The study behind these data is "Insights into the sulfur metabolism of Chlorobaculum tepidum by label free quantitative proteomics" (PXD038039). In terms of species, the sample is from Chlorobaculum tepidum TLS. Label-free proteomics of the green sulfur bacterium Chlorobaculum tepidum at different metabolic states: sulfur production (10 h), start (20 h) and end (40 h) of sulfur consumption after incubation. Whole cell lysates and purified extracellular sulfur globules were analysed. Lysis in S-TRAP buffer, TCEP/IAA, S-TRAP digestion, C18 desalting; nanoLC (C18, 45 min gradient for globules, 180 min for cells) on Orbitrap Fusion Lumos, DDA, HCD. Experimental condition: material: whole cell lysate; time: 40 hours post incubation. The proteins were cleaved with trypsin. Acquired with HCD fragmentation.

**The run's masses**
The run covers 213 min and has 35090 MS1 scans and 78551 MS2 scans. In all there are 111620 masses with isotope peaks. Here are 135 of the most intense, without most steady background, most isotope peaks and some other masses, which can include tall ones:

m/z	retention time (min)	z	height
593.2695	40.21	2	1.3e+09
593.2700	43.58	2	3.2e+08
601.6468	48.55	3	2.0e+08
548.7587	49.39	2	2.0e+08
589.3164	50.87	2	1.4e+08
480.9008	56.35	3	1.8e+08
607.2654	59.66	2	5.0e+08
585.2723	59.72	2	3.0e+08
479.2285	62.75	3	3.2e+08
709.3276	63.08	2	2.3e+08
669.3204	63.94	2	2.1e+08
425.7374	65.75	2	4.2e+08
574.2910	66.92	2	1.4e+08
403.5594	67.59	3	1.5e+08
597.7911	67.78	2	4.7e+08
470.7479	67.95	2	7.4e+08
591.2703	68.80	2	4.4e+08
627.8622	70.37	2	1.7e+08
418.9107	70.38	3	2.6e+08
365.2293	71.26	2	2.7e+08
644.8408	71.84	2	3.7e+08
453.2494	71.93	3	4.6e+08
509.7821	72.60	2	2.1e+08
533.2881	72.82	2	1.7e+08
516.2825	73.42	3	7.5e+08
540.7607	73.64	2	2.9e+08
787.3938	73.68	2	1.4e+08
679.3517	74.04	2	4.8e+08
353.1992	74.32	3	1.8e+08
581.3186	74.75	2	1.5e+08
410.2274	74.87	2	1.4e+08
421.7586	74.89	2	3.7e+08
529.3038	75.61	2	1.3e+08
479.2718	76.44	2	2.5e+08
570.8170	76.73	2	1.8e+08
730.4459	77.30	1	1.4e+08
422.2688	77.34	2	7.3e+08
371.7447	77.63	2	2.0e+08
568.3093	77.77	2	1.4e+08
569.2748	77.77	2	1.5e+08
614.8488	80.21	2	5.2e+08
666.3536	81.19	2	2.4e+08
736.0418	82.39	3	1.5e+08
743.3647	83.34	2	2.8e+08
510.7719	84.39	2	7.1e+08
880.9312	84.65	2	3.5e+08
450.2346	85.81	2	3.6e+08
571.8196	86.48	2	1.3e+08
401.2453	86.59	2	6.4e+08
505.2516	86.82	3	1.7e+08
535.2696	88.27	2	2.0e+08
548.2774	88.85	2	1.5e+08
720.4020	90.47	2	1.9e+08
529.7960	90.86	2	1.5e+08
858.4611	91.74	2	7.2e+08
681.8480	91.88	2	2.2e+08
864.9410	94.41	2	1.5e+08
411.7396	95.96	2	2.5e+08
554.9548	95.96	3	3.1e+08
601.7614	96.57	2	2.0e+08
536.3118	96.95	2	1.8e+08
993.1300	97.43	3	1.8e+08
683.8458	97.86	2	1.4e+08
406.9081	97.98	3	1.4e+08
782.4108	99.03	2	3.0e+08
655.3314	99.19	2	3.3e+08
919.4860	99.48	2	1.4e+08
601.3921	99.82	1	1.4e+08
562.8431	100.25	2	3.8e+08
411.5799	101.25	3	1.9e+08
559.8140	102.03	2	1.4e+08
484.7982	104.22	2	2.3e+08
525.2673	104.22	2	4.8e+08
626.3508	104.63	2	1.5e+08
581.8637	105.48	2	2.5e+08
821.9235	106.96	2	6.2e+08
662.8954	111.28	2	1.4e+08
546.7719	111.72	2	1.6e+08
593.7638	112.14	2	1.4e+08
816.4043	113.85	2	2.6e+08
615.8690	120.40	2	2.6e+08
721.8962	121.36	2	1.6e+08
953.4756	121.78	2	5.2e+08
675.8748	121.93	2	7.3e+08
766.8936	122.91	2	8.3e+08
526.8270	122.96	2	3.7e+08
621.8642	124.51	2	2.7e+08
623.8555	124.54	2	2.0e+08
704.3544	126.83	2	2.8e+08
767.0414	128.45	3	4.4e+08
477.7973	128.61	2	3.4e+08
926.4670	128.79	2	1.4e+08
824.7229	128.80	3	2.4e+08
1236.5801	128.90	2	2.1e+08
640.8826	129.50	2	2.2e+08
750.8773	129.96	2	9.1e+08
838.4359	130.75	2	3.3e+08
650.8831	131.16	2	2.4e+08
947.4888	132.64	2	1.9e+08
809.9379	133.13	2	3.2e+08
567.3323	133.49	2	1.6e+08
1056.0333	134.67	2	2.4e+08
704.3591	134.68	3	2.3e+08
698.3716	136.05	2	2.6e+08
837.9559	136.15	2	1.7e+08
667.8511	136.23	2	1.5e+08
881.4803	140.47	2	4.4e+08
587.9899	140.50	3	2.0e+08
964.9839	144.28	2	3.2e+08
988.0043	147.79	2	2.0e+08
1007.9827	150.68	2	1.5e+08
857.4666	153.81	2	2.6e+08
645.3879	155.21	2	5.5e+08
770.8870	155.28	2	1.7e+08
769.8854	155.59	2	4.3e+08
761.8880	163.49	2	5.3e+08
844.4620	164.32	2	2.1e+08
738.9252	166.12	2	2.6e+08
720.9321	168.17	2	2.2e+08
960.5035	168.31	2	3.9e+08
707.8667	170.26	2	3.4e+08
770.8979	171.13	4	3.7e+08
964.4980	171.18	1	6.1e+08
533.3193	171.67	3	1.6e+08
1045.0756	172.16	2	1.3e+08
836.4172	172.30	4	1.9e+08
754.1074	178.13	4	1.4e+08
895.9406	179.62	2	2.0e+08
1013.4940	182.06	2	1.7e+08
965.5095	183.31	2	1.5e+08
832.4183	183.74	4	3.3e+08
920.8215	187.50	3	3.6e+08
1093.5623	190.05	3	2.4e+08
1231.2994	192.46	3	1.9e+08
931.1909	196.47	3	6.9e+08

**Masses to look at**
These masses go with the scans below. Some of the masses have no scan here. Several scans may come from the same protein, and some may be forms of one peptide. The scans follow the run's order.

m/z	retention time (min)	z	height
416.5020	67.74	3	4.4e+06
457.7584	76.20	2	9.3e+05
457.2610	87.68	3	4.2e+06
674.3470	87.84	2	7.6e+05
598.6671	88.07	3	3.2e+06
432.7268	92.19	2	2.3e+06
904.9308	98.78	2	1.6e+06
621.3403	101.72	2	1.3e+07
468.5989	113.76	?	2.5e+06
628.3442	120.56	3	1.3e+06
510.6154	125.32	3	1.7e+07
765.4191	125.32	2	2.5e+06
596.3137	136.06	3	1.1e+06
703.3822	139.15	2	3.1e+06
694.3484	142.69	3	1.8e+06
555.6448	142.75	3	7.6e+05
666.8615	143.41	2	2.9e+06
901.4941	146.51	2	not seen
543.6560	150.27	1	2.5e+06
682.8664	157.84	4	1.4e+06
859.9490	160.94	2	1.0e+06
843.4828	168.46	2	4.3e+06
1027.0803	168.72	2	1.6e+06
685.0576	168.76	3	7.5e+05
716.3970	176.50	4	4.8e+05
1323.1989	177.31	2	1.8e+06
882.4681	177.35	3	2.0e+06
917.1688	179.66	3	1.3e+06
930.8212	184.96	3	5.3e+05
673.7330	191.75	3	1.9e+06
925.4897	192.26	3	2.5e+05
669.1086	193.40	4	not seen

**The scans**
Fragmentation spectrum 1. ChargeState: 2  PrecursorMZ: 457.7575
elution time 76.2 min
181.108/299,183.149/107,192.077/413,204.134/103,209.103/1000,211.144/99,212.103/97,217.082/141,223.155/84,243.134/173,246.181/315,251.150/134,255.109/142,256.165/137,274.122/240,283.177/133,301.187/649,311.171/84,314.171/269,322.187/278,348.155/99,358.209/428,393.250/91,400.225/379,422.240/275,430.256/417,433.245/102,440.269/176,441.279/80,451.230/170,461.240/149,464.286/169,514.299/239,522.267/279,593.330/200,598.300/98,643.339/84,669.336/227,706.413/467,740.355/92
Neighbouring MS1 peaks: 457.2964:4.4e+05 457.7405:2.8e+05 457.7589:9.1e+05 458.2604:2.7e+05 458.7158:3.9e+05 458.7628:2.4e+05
Peptide: AHLEAFVK (confidence 99%)
From: Phosphoenolpyruvate-protein phosphotransferase (ptsI, Q8KFW6)
Peak labels:
  246.181 y2
  393.250 y3
  464.286 y4
  593.330 y5
  706.413 y6
  422.240 y7^2+
  209.103 b2
  322.187 b3
  451.230 b4
  522.267 b5
  669.336 b6
  181.108 a2
  223.155 internal HL-CO
  243.134 internal LE
  251.150 internal HL
  314.171 internal LEA
  348.155 internal EAF
  461.240 internal LEAF

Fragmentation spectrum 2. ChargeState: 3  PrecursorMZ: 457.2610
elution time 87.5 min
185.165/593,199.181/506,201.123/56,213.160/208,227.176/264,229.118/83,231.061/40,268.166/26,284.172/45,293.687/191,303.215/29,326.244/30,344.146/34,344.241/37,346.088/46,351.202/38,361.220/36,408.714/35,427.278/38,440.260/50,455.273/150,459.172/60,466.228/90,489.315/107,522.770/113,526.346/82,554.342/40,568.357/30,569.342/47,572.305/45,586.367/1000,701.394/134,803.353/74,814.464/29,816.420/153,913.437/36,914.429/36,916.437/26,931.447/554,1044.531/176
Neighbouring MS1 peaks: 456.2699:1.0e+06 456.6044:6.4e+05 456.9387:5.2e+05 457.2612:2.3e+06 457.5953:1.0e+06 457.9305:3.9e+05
Peptide: ILVIDDDPSVRK (confidence 99%)
From: Response regulator (CT2061, H2VFJ0)
Peak labels:
  303.215 y2
  489.315 y4
  586.367 y5
  293.687 y5^2+
  701.394 y6
  351.202 y6^2+
  816.420 y7
  408.714 y7^2+
  931.447 y8
  466.228 y8^2+
  1044.531 y9
  522.770 y9^2+
  572.305 y10^2+
  227.176 b2
  326.244 b3
  568.357 y5-H2O
  569.342 y5-NH3
  913.437 y8-H2O
  914.429 y8-NH3
  199.181 a2
  185.165 internal LV-CO
  201.123 internal ID-CO
  213.160 internal LV
  229.118 internal ID
  231.061 internal DD
  344.146 internal IDD
  346.088 internal DDD
  440.260 internal PSVR
  459.172 internal IDDD

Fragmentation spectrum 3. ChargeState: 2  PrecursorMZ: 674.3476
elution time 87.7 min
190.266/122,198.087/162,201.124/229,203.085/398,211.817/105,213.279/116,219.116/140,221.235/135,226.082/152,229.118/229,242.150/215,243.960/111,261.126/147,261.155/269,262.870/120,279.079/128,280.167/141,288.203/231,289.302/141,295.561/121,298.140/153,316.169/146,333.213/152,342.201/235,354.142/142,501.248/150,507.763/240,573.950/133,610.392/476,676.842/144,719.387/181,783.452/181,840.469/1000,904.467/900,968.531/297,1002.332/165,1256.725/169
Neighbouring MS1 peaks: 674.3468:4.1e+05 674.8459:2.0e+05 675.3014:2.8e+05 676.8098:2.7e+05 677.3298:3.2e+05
Peptide: MALQGGAGM(ox)VQLR (confidence 99%)
From: Thiamine-phosphate synthase (thiE, Q8KD79)
Peak labels:
  288.203 y2
  719.387 y6
  904.467 y9
  203.085 b2
  316.169 b3
  501.248 b5
  783.452 y8-CH4SO
  840.469 y9-CH4SO
  968.531 y10-CH4SO

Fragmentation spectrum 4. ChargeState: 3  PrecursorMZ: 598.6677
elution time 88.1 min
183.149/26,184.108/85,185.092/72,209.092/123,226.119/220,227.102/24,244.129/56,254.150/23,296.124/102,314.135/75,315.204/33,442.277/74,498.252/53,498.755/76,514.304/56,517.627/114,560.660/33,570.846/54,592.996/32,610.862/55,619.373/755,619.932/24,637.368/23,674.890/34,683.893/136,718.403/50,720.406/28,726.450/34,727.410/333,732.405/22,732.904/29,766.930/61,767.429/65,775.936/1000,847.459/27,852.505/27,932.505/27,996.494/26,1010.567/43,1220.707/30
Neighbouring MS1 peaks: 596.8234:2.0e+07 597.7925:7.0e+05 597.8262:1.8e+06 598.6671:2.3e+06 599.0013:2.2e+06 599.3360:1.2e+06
Peptide: DKPSEPLGTASIRPIGR (confidence 99%)
From: Thiamine-phosphate synthase (thiE, Q8KD79)
Peak labels:
  442.277 y4
  514.304 y10^2+
  570.846 y11^2+
  619.373 y12^2+
  683.893 y13^2+
  727.410 y14^2+
  775.936 y15^2+
  517.627 y15^3+
  244.129 b2
  996.494 b10
  498.755 b10^2+
  852.505 y8-NH3
  1010.567 y10-NH3
  1220.707 y12-NH3
  610.862 y12-NH3^2+
  674.890 y13-H2O^2+
  718.403 y14-H2O^2+
  766.930 y15-H2O^2+
  767.429 y15-NH3^2+
  226.119 b2-H2O
  227.102 b2-NH3
  592.996 p-NH3^3+
  185.092 internal PS
  296.124 internal PSE-H2O
  314.135 internal PSE

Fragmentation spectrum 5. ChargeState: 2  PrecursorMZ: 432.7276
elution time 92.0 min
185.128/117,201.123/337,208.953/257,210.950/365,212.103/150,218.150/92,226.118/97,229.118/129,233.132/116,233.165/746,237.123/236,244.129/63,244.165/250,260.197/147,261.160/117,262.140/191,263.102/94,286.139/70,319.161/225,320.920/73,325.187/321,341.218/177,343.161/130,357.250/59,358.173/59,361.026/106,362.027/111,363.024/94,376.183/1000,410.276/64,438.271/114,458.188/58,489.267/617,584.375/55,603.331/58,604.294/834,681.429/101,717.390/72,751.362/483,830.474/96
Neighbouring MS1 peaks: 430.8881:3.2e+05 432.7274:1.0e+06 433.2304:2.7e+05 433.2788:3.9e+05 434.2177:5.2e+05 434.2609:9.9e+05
Peptide: LFDIGGDK (confidence 99%)
From: Phosphoenolpyruvate-protein phosphotransferase (ptsI, Q8KFW6)
Peak labels:
  262.140 y2
  319.161 y3
  604.294 y6
  751.362 y7
  261.160 b2
  376.183 b3
  489.267 b4
  244.129 y2-H2O
  358.173 b3-H2O
  233.165 a2
  201.123 internal DI-CO
  229.118 internal DI
  263.102 internal FD
  286.139 internal DIG
  343.161 internal DIGG

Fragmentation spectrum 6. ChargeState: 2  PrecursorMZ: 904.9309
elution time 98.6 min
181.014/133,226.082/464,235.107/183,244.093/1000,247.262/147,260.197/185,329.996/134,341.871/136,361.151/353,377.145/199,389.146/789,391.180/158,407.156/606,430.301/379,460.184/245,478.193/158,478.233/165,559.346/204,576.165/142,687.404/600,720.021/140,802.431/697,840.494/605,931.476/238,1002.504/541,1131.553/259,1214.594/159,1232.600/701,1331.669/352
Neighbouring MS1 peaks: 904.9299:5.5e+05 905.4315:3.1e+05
Peptide: ENYAVTEAEN(deam)GAEGLIK (confidence 99%)
From: Response regulator (CT2061, H2VFJ0)
Peak labels:
  260.197 y2
  430.301 y4
  559.346 y5
  687.404 y7
  802.431 y8
  931.476 y9
  1002.504 y10
  1131.553 y11
  1232.600 y12
  1331.669 y13
  244.093 b2
  407.156 b3
  478.193 b4
  1214.594 y12-H2O
  226.082 b2-H2O
  389.146 b3-H2O
  460.184 b4-H2O
  235.107 internal YA

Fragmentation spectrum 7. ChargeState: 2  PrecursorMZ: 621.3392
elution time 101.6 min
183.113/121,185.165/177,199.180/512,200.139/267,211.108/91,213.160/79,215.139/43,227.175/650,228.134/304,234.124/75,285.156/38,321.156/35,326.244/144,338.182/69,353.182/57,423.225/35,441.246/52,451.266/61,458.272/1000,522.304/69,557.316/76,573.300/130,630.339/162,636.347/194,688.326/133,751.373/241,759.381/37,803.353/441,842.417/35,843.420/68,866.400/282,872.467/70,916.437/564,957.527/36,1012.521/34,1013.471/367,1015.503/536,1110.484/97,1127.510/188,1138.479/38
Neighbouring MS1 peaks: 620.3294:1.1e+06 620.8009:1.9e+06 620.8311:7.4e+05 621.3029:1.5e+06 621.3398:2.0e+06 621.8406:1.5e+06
Against scan 2, the neutral mass is about 128.10 Da lighter. Shared peaks include that scan's b2 and b3. Moved by the same mass: scan 2's y5 to 458.272 (y4 here), y6 to 573.300 (y5 here), y7 to 688.326 (y6 here), y8 to 803.353 (y7 here), y9 to 916.437 (y8 here).
Peptide: ILVIDDDPSVR (confidence 99%)
From: Response regulator (CT2061, H2VFJ0)
Peak labels:
  458.272 y4
  573.300 y5
  688.326 y6
  803.353 y7
  916.437 y8
  1015.503 y9
  227.175 b2
  326.244 b3
  441.246 y4-NH3
  199.180 a2
  185.165 internal LV-CO
  213.160 internal LV
Another precursor seems to contribute: INFDDNALYR (2+, m/z 620.80): b2 228.134, y2 338.182, y3 451.266, y4 522.304, y5 636.347, y6 751.373, y7 866.400, y8 1013.471, y9 1127.510

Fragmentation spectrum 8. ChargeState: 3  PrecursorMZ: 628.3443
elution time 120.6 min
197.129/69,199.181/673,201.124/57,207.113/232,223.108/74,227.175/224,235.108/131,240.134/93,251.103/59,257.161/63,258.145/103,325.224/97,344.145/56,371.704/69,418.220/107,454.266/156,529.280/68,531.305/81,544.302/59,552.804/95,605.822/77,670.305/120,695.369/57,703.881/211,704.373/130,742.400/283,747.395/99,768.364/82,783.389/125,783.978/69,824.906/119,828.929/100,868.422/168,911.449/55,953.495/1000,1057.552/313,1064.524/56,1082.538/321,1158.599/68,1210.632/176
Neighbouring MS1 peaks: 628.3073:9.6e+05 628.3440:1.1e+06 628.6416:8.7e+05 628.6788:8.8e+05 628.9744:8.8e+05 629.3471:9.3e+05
Peptide: LIYSPVKEPNPNLGWR (confidence 99%)
From: Phosphoenolpyruvate-protein phosphotransferase (ptsI, Q8KFW6)
Peak labels:
  418.220 y3
  531.305 y4
  742.400 y6
  371.704 y6^2+
  953.495 y8
  1082.538 y9
  1210.632 y10
  605.822 y10^2+
  703.881 y12^2+
  747.395 y13^2+
  828.929 y14^2+
  227.175 b2
  1064.524 y9-H2O
  695.369 y12-NH3^2+
  199.181 a2
  197.129 internal PV
  223.108 internal YS-CO
  240.134 internal KE-H2O
  251.103 internal YS
  258.145 internal KE
  325.224 internal PVK
  454.266 internal PVKE

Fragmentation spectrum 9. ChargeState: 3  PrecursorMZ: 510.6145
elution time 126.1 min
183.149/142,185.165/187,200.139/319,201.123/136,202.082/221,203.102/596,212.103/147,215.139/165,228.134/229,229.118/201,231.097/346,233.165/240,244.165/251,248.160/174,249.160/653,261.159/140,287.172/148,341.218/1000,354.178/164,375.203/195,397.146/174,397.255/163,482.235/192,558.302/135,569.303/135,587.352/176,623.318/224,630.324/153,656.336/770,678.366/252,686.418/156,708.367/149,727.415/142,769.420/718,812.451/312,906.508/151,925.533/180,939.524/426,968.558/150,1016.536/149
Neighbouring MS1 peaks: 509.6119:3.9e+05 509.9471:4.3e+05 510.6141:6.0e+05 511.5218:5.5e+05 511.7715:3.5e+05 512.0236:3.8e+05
Peptide: LYSGGLGILSGDHIK (confidence 90%)
From: Glycogen phosphorylase family protein (CT1596, Q8KC30)
Peak labels:
  397.255 y3
  569.303 y5
  656.336 y6
  769.420 y7
  939.524 y9
  630.324 b7-H2O
  249.160 a2
  202.082 internal SGG
  228.134 internal GGL
  341.218 internal GLGI
  397.146 internal SGDH

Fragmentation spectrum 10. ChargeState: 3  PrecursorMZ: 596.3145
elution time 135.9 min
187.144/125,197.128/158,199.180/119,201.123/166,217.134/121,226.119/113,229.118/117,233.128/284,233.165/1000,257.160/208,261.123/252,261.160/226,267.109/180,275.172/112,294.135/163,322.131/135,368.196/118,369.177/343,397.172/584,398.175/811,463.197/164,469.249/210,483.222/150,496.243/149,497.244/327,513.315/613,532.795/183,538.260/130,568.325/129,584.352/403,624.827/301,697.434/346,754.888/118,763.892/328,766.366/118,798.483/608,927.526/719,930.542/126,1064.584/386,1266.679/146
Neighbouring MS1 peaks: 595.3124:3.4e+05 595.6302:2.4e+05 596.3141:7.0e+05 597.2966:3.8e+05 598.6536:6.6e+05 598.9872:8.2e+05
Peptide: no confident match

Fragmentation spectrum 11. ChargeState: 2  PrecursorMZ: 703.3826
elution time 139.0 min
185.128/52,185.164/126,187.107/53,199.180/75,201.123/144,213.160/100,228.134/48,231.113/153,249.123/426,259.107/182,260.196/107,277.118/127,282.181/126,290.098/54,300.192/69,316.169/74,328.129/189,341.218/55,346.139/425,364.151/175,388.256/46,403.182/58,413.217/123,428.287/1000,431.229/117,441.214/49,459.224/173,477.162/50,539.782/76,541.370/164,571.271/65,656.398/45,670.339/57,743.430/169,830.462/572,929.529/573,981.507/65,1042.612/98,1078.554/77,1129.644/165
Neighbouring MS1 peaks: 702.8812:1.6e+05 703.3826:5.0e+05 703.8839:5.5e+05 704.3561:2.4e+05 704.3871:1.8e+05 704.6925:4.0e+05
Peptide: EFSIVSSDIPALK (confidence 99%)
From: Phosphoenolpyruvate-protein phosphotransferase (ptsI, Q8KFW6)
Peak labels:
  260.196 y2
  428.287 y4
  541.370 y5
  656.398 y6
  743.430 y7
  830.462 y8
  929.529 y9
  1042.612 y10
  1129.644 y11
  277.118 b2
  364.151 b3
  259.107 b2-H2O
  346.139 b3-H2O
  459.224 b4-H2O
  249.123 a2
  185.128 internal AL
  185.164 internal IV-CO
  187.107 internal VS
  201.123 internal SI
  213.160 internal IV
  282.181 internal IPA
  290.098 internal SSD
  300.192 internal SIV
  403.182 internal SSDI

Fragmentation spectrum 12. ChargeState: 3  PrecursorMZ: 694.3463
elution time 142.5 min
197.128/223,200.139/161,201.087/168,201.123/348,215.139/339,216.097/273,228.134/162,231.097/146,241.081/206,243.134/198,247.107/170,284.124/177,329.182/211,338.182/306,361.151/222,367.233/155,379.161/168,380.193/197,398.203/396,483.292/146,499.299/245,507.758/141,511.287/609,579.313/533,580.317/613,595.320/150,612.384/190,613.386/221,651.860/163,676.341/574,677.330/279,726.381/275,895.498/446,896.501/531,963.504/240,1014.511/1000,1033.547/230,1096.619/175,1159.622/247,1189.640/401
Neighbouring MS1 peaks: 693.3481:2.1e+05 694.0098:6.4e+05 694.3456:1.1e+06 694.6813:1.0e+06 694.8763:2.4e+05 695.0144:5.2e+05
Peptide: AAEEGASYIGVGHIFPTFSK (confidence 90%)
From: Thiamine-phosphate synthase (thiE, Q8KD79)
Peak labels:
  579.313 y5
  726.381 y6
  1033.547 y9
  1189.640 y11
  595.320 y11^2+
  651.860 y12^2+

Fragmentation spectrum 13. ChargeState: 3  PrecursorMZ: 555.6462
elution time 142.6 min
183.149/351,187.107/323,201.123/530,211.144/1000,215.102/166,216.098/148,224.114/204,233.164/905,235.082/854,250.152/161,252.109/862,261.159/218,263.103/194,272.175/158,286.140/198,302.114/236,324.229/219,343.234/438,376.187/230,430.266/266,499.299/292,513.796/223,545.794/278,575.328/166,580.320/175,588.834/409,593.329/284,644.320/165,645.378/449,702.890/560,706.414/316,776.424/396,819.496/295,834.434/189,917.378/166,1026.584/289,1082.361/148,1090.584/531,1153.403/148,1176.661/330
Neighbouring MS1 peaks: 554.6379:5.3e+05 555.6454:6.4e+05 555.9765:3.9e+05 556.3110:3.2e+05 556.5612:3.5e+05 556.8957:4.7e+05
Peptide: LFDIGGDKLIYSPVK (confidence 99%)
From: Phosphoenolpyruvate-protein phosphotransferase (ptsI, Q8KFW6)
Peak labels:
  343.234 y3
  430.266 y4
  593.329 y5
  706.414 y6
  819.496 y7
  1176.661 y11
  588.834 y11^2+
  645.378 y12^2+
  702.890 y13^2+
  776.424 y14^2+
  261.159 b2
  376.187 b3
  580.320 y11-NH3^2+
  233.164 a2
  263.103 internal FD
  286.140 internal DIG

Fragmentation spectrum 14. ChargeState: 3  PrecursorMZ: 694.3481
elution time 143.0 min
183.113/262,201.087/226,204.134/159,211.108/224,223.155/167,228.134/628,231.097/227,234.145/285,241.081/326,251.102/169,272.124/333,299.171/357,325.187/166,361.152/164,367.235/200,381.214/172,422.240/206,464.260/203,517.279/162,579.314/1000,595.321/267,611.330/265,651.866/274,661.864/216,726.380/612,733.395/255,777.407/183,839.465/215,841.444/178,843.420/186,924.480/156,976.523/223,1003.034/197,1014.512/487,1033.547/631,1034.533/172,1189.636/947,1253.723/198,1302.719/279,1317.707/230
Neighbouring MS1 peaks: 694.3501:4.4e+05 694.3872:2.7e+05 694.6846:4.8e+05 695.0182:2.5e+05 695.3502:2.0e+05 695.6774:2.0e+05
Same precursor as scan 12. Shared peaks include scan 12's y5, y6, y9, y11, y11^2+ and y12^2+.
Peptide: AAEEGASYIGVGHIFPTFSK (confidence 99%)
From: Thiamine-phosphate synthase (thiE, Q8KD79)
Peak labels:
  234.145 y2
  381.214 y3
  579.314 y5
  726.380 y6
  839.465 y7
  976.523 y8
  1033.547 y9
  517.279 y9^2+
  1189.636 y11
  595.321 y11^2+
  1302.719 y12
  651.866 y12^2+
  733.395 y13^2+
  272.124 b3
  201.087 internal AE
  251.102 internal SY

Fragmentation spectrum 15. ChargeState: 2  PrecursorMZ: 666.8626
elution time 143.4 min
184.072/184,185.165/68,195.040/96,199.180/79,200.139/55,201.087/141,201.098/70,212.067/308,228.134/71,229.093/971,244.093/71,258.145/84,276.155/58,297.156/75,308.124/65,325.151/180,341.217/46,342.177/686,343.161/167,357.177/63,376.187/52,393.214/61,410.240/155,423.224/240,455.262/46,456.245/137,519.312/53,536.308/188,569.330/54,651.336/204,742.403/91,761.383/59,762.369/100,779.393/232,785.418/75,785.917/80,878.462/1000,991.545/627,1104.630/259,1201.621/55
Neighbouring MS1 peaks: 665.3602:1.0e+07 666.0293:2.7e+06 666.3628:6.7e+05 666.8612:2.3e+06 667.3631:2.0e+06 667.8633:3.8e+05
Peptide: NNLIVQDLFEK (confidence 99%)
From: Phosphoenolpyruvate-protein phosphotransferase (ptsI, Q8KFW6)
Peak labels:
  276.155 y2
  423.224 y3
  536.308 y4
  651.336 y5
  779.393 y6
  878.462 y7
  991.545 y8
  1104.630 y9
  229.093 b2
  342.177 b3
  455.262 b4
  258.145 y2-H2O
  761.383 y6-H2O
  762.369 y6-NH3
  212.067 b2-NH3
  325.151 b3-NH3
  201.098 a2
  200.139 internal NL-CO
  228.134 internal NL
  244.093 internal QD
  341.217 internal NLI
  343.161 internal VQD
  357.177 internal QDL
  376.187 internal DLF
  456.245 internal IVQD

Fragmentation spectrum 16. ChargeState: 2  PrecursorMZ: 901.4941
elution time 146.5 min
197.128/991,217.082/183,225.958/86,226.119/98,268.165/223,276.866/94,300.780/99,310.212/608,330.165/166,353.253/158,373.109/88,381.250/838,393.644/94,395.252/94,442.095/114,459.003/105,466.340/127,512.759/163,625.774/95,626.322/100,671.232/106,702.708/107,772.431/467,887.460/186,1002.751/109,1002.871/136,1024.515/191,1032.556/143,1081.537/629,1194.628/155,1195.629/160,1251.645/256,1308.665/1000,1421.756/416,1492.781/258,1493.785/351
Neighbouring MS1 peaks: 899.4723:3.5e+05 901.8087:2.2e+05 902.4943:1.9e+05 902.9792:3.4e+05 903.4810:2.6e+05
Peptide: PVIAIGGIGHDNAAEVIR (confidence 90%)
From: Thiamine-phosphate synthase (thiE, Q8KD79)
Peak labels:
  772.431 y7
  887.460 y8
  1024.515 y9
  512.759 y9^2+
  1081.537 y10
  1194.628 y11
  1251.645 y12
  626.322 y12^2+
  1308.665 y13
  1421.756 y14
  1492.781 y15
  197.128 b2
  310.212 b3
  381.250 b4
  353.253 a4
  1195.629 y11 isotope
  1493.785 y15 isotope

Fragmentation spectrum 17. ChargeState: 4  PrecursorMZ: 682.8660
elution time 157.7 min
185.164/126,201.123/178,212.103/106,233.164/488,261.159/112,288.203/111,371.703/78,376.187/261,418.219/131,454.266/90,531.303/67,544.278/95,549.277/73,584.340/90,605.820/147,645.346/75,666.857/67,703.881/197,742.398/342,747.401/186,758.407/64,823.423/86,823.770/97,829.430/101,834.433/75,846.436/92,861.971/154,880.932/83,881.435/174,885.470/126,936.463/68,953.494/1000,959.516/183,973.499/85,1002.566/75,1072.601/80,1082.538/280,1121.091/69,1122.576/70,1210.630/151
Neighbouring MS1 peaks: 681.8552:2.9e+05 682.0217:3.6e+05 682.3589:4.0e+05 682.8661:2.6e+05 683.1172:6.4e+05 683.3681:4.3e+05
Against scan 8, the neutral mass is about 845.42 Da heavier. Recurring here: scan 8's y6, y6^2+, y8, y9, y10, y10^2+, y12^2+ and y13^2+. Moved by the same mass: scan 8's b2 to 1072.601 (b10 here).
Peptide: LFDIGGDKLIYSPVKEPNPNLGWR (confidence 99%)
From: Phosphoenolpyruvate-protein phosphotransferase (ptsI, Q8KFW6)
Peak labels:
  418.219 y3
  531.303 y4
  645.346 y5
  742.398 y6
  371.703 y6^2+
  953.494 y8
  1082.538 y9
  1210.630 y10
  605.820 y10^2+
  703.881 y12^2+
  747.401 y13^2+
  885.470 y15^2+
  261.159 b2
  376.187 b3
  846.436 b8
  959.516 b9
  1072.601 b10
  936.463 y8-NH3
  233.164 a2
  212.103 internal PN
  454.266 internal PVKE

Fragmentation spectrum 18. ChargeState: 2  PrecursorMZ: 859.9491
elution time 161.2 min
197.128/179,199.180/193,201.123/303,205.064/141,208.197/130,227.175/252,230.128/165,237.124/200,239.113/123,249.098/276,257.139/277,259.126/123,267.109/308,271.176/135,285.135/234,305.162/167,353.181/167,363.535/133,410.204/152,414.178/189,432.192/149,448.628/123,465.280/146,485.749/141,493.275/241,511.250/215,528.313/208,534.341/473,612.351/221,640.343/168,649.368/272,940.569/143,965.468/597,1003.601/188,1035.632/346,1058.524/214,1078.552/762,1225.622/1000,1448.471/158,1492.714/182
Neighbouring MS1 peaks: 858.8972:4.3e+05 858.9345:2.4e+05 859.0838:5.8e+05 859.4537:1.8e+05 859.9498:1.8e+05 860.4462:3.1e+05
Peptide: LLEHFLNSDDVIFR isolated at M+1 (confidence 90%)
From: Phosphoenolpyruvate-protein phosphotransferase (ptsI, Q8KFW6)
Peak labels:
  534.341 y4
  649.368 y5
  965.468 y8
  1078.552 y9
  1225.622 y10
  227.175 b2
  493.275 b4
  640.343 b5
  305.162 y2-NH3
  199.180 a2
  465.280 a4
  612.351 a5
  239.113 internal EH-CO
  249.098 internal EH-H2O
  257.139 internal HF-CO
  267.109 internal EH
  285.135 internal HF
  414.178 internal EHF

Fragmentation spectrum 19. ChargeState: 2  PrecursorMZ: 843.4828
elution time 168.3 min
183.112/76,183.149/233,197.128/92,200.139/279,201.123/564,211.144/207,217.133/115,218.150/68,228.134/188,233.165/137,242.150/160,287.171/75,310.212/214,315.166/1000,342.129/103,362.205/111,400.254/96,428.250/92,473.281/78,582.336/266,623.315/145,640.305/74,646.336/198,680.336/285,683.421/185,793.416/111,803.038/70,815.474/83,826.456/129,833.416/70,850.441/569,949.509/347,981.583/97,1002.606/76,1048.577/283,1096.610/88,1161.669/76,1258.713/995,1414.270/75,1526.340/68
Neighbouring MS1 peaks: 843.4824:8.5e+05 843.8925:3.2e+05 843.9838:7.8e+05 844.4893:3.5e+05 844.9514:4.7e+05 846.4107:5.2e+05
Peptide: SLNIPIVVGLGNFSQK (confidence 99%)
From: Phosphoenolpyruvate-protein phosphotransferase (ptsI, Q8KFW6)
Peak labels:
  362.205 y3
  623.315 y5
  680.336 y6
  793.416 y7
  850.441 y8
  949.509 y9
  1048.577 y10
  1161.669 y11
  1258.713 y12
  201.123 b2
  315.166 b3
  428.250 b4
  833.416 y8-NH3
  183.112 b2-H2O
  287.171 a3
  400.254 a4
  183.149 internal IP-CO
  200.139 internal LN-CO
  211.144 internal IP
  228.134 internal LN
  310.212 internal PIV

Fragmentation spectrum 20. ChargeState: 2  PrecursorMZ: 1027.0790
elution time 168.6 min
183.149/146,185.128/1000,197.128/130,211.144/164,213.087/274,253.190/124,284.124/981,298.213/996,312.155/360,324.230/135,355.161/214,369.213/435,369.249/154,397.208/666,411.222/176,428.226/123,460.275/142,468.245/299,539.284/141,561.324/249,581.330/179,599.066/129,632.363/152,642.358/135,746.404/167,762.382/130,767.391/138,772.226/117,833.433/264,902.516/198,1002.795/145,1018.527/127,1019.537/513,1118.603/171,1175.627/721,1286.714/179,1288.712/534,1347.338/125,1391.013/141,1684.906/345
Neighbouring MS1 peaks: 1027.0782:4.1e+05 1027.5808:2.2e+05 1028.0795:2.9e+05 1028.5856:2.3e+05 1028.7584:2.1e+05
Peptide: ALLAPDAIIGVSVSNATEAIK (confidence 99%)
From: Thiamine-phosphate synthase (thiE, Q8KD79)
Peak labels:
  460.275 y4
  561.324 y5
  632.363 y6
  746.404 y7
  833.433 y8
  1019.537 y10
  1118.603 y11
  1175.627 y12
  1288.712 y13
  1684.906 y17
  185.128 b2
  298.213 b3
  369.249 b4
  581.330 b6
  213.087 internal PD
  284.124 internal APD
  355.161 internal APDA
  397.208 internal LAPD

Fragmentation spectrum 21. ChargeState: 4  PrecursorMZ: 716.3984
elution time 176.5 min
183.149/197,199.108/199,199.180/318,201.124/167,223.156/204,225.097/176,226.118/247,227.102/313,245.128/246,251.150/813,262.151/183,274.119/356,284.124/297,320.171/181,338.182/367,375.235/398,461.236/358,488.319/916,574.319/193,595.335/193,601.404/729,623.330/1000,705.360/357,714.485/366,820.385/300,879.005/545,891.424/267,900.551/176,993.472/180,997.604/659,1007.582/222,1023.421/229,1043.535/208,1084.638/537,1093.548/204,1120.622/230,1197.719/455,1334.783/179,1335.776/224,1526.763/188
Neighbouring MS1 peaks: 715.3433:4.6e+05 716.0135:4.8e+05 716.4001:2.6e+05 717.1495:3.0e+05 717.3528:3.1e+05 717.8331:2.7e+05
Peptide: LHSWVPEGSIVVSHHLSPADIILLSR (confidence 99%)
From: Phosphoenolpyruvate-protein phosphotransferase (ptsI, Q8KFW6)
Peak labels:
  262.151 y2
  375.235 y3
  488.319 y4
  601.404 y5
  714.485 y6
  900.551 y8
  997.604 y9
  1084.638 y10
  1197.719 y11
  1334.783 y12
  879.005 y16^2+
  1007.582 y19^2+
  1120.622 y21^2+
  251.150 b2
  338.182 b3
  623.330 b5
  993.472 b9
  320.171 b3-H2O
  223.156 a2
  595.335 a5
  199.108 internal PE-CO
  201.124 internal SI
  225.097 internal HS
  227.102 internal PE
  274.119 internal SW
  284.124 internal PEG
  1335.776 y12 isotope

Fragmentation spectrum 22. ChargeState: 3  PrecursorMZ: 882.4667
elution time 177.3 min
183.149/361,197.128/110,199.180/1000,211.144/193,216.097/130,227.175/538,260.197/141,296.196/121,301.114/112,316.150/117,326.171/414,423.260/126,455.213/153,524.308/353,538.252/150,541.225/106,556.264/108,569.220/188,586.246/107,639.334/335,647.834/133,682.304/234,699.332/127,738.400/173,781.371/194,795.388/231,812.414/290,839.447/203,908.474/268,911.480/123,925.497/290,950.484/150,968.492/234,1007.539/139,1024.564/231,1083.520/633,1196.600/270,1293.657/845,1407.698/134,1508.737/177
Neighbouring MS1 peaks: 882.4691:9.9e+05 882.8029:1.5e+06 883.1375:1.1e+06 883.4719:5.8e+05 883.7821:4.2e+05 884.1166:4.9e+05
Peptide: IILDGNEGLVITNPLDETVDTYLK (confidence 99%)
From: Phosphoenolpyruvate-protein phosphotransferase (ptsI, Q8KFW6)
Peak labels:
  260.197 y2
  423.260 y3
  524.308 y4
  639.334 y5
  738.400 y6
  839.447 y7
  968.492 y8
  1083.520 y9
  1196.600 y10
  1293.657 y11
  1407.698 y12
  1508.737 y13
  227.175 b2
  812.414 b8
  925.497 b9
  1024.564 b10
  950.484 y8-H2O
  795.388 b8-NH3
  908.474 b9-NH3
  1007.539 b10-NH3
  199.180 a2
  183.149 internal PL-CO
  211.144 internal PL
  216.097 internal TN
  301.114 internal GNE
  316.150 internal TVD
  326.171 internal PLD
  455.213 internal PLDE
  556.264 internal PLDET

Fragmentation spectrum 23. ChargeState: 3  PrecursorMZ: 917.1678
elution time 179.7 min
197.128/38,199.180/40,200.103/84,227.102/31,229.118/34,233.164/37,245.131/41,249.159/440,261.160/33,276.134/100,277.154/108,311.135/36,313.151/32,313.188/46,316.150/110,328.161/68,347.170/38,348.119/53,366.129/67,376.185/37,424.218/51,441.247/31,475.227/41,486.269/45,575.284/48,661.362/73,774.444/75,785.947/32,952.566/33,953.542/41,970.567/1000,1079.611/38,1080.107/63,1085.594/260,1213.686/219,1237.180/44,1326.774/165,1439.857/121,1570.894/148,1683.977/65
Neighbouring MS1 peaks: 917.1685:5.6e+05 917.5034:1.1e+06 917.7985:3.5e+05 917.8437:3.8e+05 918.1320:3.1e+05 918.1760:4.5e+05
Peptide: LYSDLFQAQIMLLKDPVLTGNITR (confidence 90%)
From: Phosphoenolpyruvate-protein phosphotransferase (ptsI, Q8KFW6)
Peak labels:
  661.362 y6
  774.444 y7
  970.567 y9
  1085.594 y10
  1213.686 y11
  1326.774 y12
  1439.857 y13
  1570.894 y14
  785.947 y14^2+
  1683.977 y15
  1079.611 y19^2+
  1237.180 y22^2+
  277.154 b2
  486.269 y4-NH3
  953.542 y9-NH3
  249.159 a2
  197.128 internal PV
  200.103 internal QA
  229.118 internal DL
  233.164 internal LF-CO
  245.131 internal IM
  261.160 internal LF
  276.134 internal FQ
  313.188 internal AQI
  316.150 internal SDL
  328.161 internal QAQ
  347.170 internal FQA
  348.119 internal YSD-H2O
  366.129 internal YSD
  376.185 internal DLF
  441.247 internal QAQI
  475.227 internal FQAQ
  1080.107 y19^2+ isotope

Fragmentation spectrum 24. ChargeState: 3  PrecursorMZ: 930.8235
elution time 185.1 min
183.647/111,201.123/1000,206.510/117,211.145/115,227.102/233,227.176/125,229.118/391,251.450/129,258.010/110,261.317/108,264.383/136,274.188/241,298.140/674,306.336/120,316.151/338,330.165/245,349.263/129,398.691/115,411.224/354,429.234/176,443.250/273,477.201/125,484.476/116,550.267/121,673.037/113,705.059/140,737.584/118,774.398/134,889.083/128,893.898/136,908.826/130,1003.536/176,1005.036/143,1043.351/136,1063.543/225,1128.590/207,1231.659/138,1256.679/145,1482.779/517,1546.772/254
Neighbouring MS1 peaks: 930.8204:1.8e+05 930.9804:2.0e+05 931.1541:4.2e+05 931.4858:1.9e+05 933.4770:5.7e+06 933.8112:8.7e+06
Peptide: DISIIITDLIM(ox)PEKEGIETIM(ox)EVR (confidence 90%)
From: Response regulator (CT2061, H2VFJ0)
Peak labels:
  274.188 y2
  550.267 y4
  1063.543 y9
  1546.772 y13
  229.118 b2
  316.151 b3
  429.234 b4
  1128.590 y10-CH4SO
  1256.679 y11-CH4SO
  1482.779 y13-CH4SO
  298.140 b3-H2O
  411.224 b4-H2O
  1005.036 b18-H2O^2+
  201.123 a2
  227.102 internal PE
  227.176 internal II
  330.165 internal ITD
  443.250 internal IITD

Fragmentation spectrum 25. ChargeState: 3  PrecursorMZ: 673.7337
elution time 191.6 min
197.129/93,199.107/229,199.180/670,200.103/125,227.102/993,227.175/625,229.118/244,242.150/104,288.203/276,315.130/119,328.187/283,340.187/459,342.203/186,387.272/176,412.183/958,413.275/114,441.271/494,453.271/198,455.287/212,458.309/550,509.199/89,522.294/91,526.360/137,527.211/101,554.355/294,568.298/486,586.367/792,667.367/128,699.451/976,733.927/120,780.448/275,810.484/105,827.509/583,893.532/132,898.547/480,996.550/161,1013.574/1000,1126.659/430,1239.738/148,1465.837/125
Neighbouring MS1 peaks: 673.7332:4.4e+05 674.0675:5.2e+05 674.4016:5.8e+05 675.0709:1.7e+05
Peptide: ILIDVPEILDAQLQAVIR (confidence 99%)
From: Phosphoenolpyruvate-protein phosphotransferase (ptsI, Q8KFW6)
Peak labels:
  288.203 y2
  387.272 y3
  458.309 y4
  586.367 y5
  699.451 y6
  827.509 y7
  898.547 y8
  1013.574 y9
  1126.659 y10
  1239.738 y11
  1465.837 y13
  227.175 b2
  455.287 b4
  554.355 b5
  780.448 b7
  893.532 b8
  810.484 y7-NH3
  996.550 y9-NH3
  199.180 a2
  526.360 a5
  197.129 internal VP
  199.107 internal PE-CO
  200.103 internal AQ
  227.102 internal PE
  229.118 internal ID
  242.150 internal QL
  315.130 internal DAQ
  328.187 internal IDV
  340.187 internal PEI
  342.203 internal LID
  441.271 internal LIDV
  453.271 internal PEIL
  568.298 internal PEILD

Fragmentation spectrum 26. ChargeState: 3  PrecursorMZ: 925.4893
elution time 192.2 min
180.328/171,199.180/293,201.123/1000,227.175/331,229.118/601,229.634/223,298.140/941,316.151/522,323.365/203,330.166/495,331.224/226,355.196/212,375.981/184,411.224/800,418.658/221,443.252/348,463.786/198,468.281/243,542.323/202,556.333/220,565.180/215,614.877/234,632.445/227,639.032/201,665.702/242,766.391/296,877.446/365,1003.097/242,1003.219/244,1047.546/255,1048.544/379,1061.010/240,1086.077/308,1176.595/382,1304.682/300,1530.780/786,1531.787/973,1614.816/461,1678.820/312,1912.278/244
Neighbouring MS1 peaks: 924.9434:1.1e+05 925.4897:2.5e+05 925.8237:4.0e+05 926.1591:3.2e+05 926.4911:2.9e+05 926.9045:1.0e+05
Compared with scan 24, the neutral mass is about 16.00 Da lighter. Recurring here: scan 24's b2 and b3. Moved by the same mass: scan 24's y9 to 1047.546, y13 to 1530.780.
Peptide: DISIIITDLIM(ox)PEKEGIETIMEVR (confidence 90%)
From: Response regulator (CT2061, H2VFJ0)
Peak labels:
  877.446 y7
  1047.546 y9
  1176.595 y10
  1304.682 y11
  1530.780 y13
  229.118 b2
  316.151 b3
  542.323 b5
  298.140 b3-H2O
  411.224 b4-H2O
  201.123 a2
  199.180 internal II-CO
  227.175 internal II
  330.166 internal ITD
  355.196 internal PEK
  443.252 internal IITD
  1531.787 y13 isotope

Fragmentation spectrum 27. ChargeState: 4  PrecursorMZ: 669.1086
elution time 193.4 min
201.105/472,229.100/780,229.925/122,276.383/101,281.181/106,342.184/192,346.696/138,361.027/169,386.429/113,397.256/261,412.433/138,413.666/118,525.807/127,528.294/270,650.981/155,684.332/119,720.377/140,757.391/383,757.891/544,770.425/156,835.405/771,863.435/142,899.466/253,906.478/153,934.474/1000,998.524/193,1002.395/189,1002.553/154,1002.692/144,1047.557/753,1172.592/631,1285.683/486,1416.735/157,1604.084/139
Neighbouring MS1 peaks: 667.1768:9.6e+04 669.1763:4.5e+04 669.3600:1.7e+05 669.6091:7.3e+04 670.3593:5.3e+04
Peptide: ANIHGNIDVLIPMISSVEEIMHIK (confidence 99%)
From: Phosphoenolpyruvate-protein phosphotransferase (ptsI, Q8KFW6)
Peak labels:
  397.256 y3
  528.294 y4
  770.425 y6
  899.466 y7
  998.524 y8
  1172.592 y10
  1285.683 y11
  1416.735 y12
  757.391 y13^2+
  720.377 b7
  835.405 b8
  934.474 b9
  1047.557 b10
  906.478 a9
  201.105 internal PM-CO
  229.100 internal PM
  342.184 internal IPM
  757.891 y13^2+ isotope

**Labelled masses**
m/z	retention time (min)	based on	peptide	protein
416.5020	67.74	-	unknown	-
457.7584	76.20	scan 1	AHLEAFVK	ptsI
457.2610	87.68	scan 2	ILVIDDDPSVRK	Response regulator (H2VFJ0)
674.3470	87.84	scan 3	MALQGGAGM(ox)VQLR	thiE
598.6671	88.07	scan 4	DKPSEPLGTASIRPIGR	thiE
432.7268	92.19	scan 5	LFDIGGDK	ptsI
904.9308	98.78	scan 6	ENYAVTEAEN(deam)GAEGLIK	Response regulator (H2VFJ0)
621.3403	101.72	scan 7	ILVIDDDPSVR	Response regulator (H2VFJ0)
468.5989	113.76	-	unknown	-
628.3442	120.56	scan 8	LIYSPVKEPNPNLGWR	ptsI
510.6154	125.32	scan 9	LYSGGLGILSGDHIK	Glycogen phosphorylase family protein (Q8KC30)
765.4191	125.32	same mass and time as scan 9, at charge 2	LYSGGLGILSGDHIK	Glycogen phosphorylase family protein (Q8KC30)
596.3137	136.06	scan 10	unknown	-
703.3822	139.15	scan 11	EFSIVSSDIPALK	ptsI
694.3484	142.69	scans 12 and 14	AAEEGASYIGVGHIFPTFSK	thiE
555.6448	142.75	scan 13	LFDIGGDKLIYSPVK	ptsI
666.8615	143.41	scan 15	NNLIVQDLFEK	ptsI
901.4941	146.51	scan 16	PVIAIGGIGHDNAAEVIR	thiE
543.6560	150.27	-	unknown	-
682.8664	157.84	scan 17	LFDIGGDKLIYSPVKEPNPNLGWR	ptsI
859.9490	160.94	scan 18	LLEHFLNSDDVIFR isolated at M+1	ptsI
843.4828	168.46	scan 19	SLNIPIVVGLGNFSQK	ptsI
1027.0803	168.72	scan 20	ALLAPDAIIGVSVSNATEAIK	thiE
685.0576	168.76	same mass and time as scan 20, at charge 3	ALLAPDAIIGVSVSNATEAIK	thiE
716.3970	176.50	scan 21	LHSWVPEGSIVVSHHLSPADIILLSR	ptsI
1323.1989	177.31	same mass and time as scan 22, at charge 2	IILDGNEGLVITNPLDETVDTYLK	ptsI
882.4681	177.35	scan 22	IILDGNEGLVITNPLDETVDTYLK	ptsI
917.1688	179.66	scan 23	LYSDLFQAQIMLLKDPVLTGNITR	ptsI
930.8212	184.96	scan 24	DISIIITDLIM(ox)PEKEGIETIM(ox)EVR	Response regulator (H2VFJ0)
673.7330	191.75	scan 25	ILIDVPEILDAQLQAVIR	ptsI
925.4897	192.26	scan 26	DISIIITDLIM(ox)PEKEGIETIMEVR	Response regulator (H2VFJ0)
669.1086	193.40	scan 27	ANIHGNIDVLIPMISSVEEIMHIK	ptsI

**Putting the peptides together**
- Scans 1, 5, 8, 11, 13, 15, 17, 18, 19, 21, 22, 23, 25 and 27: 14 peptides of Phosphoenolpyruvate-protein phosphotransferase (ptsI, Q8KFW6). These scans cover residues 99-122, 142-155, 177-202, 225-240, 247-270, 362-385, 389-430, 493-503, 549-561 and 590-597 of its 599 residues.
- Scans 2, 6, 7, 24 and 26: 4 peptides of Response regulator (CT2061, H2VFJ0). These scans cover residues 3-14, 23-39 and 45-68 of its 120 residues.
- Scans 3, 4, 12, 14, 16 and 20: 5 peptides of Thiamine-phosphate synthase (thiE, Q8KD79). These scans cover residues 24-36, 94-151 and 156-173 of its 204 residues.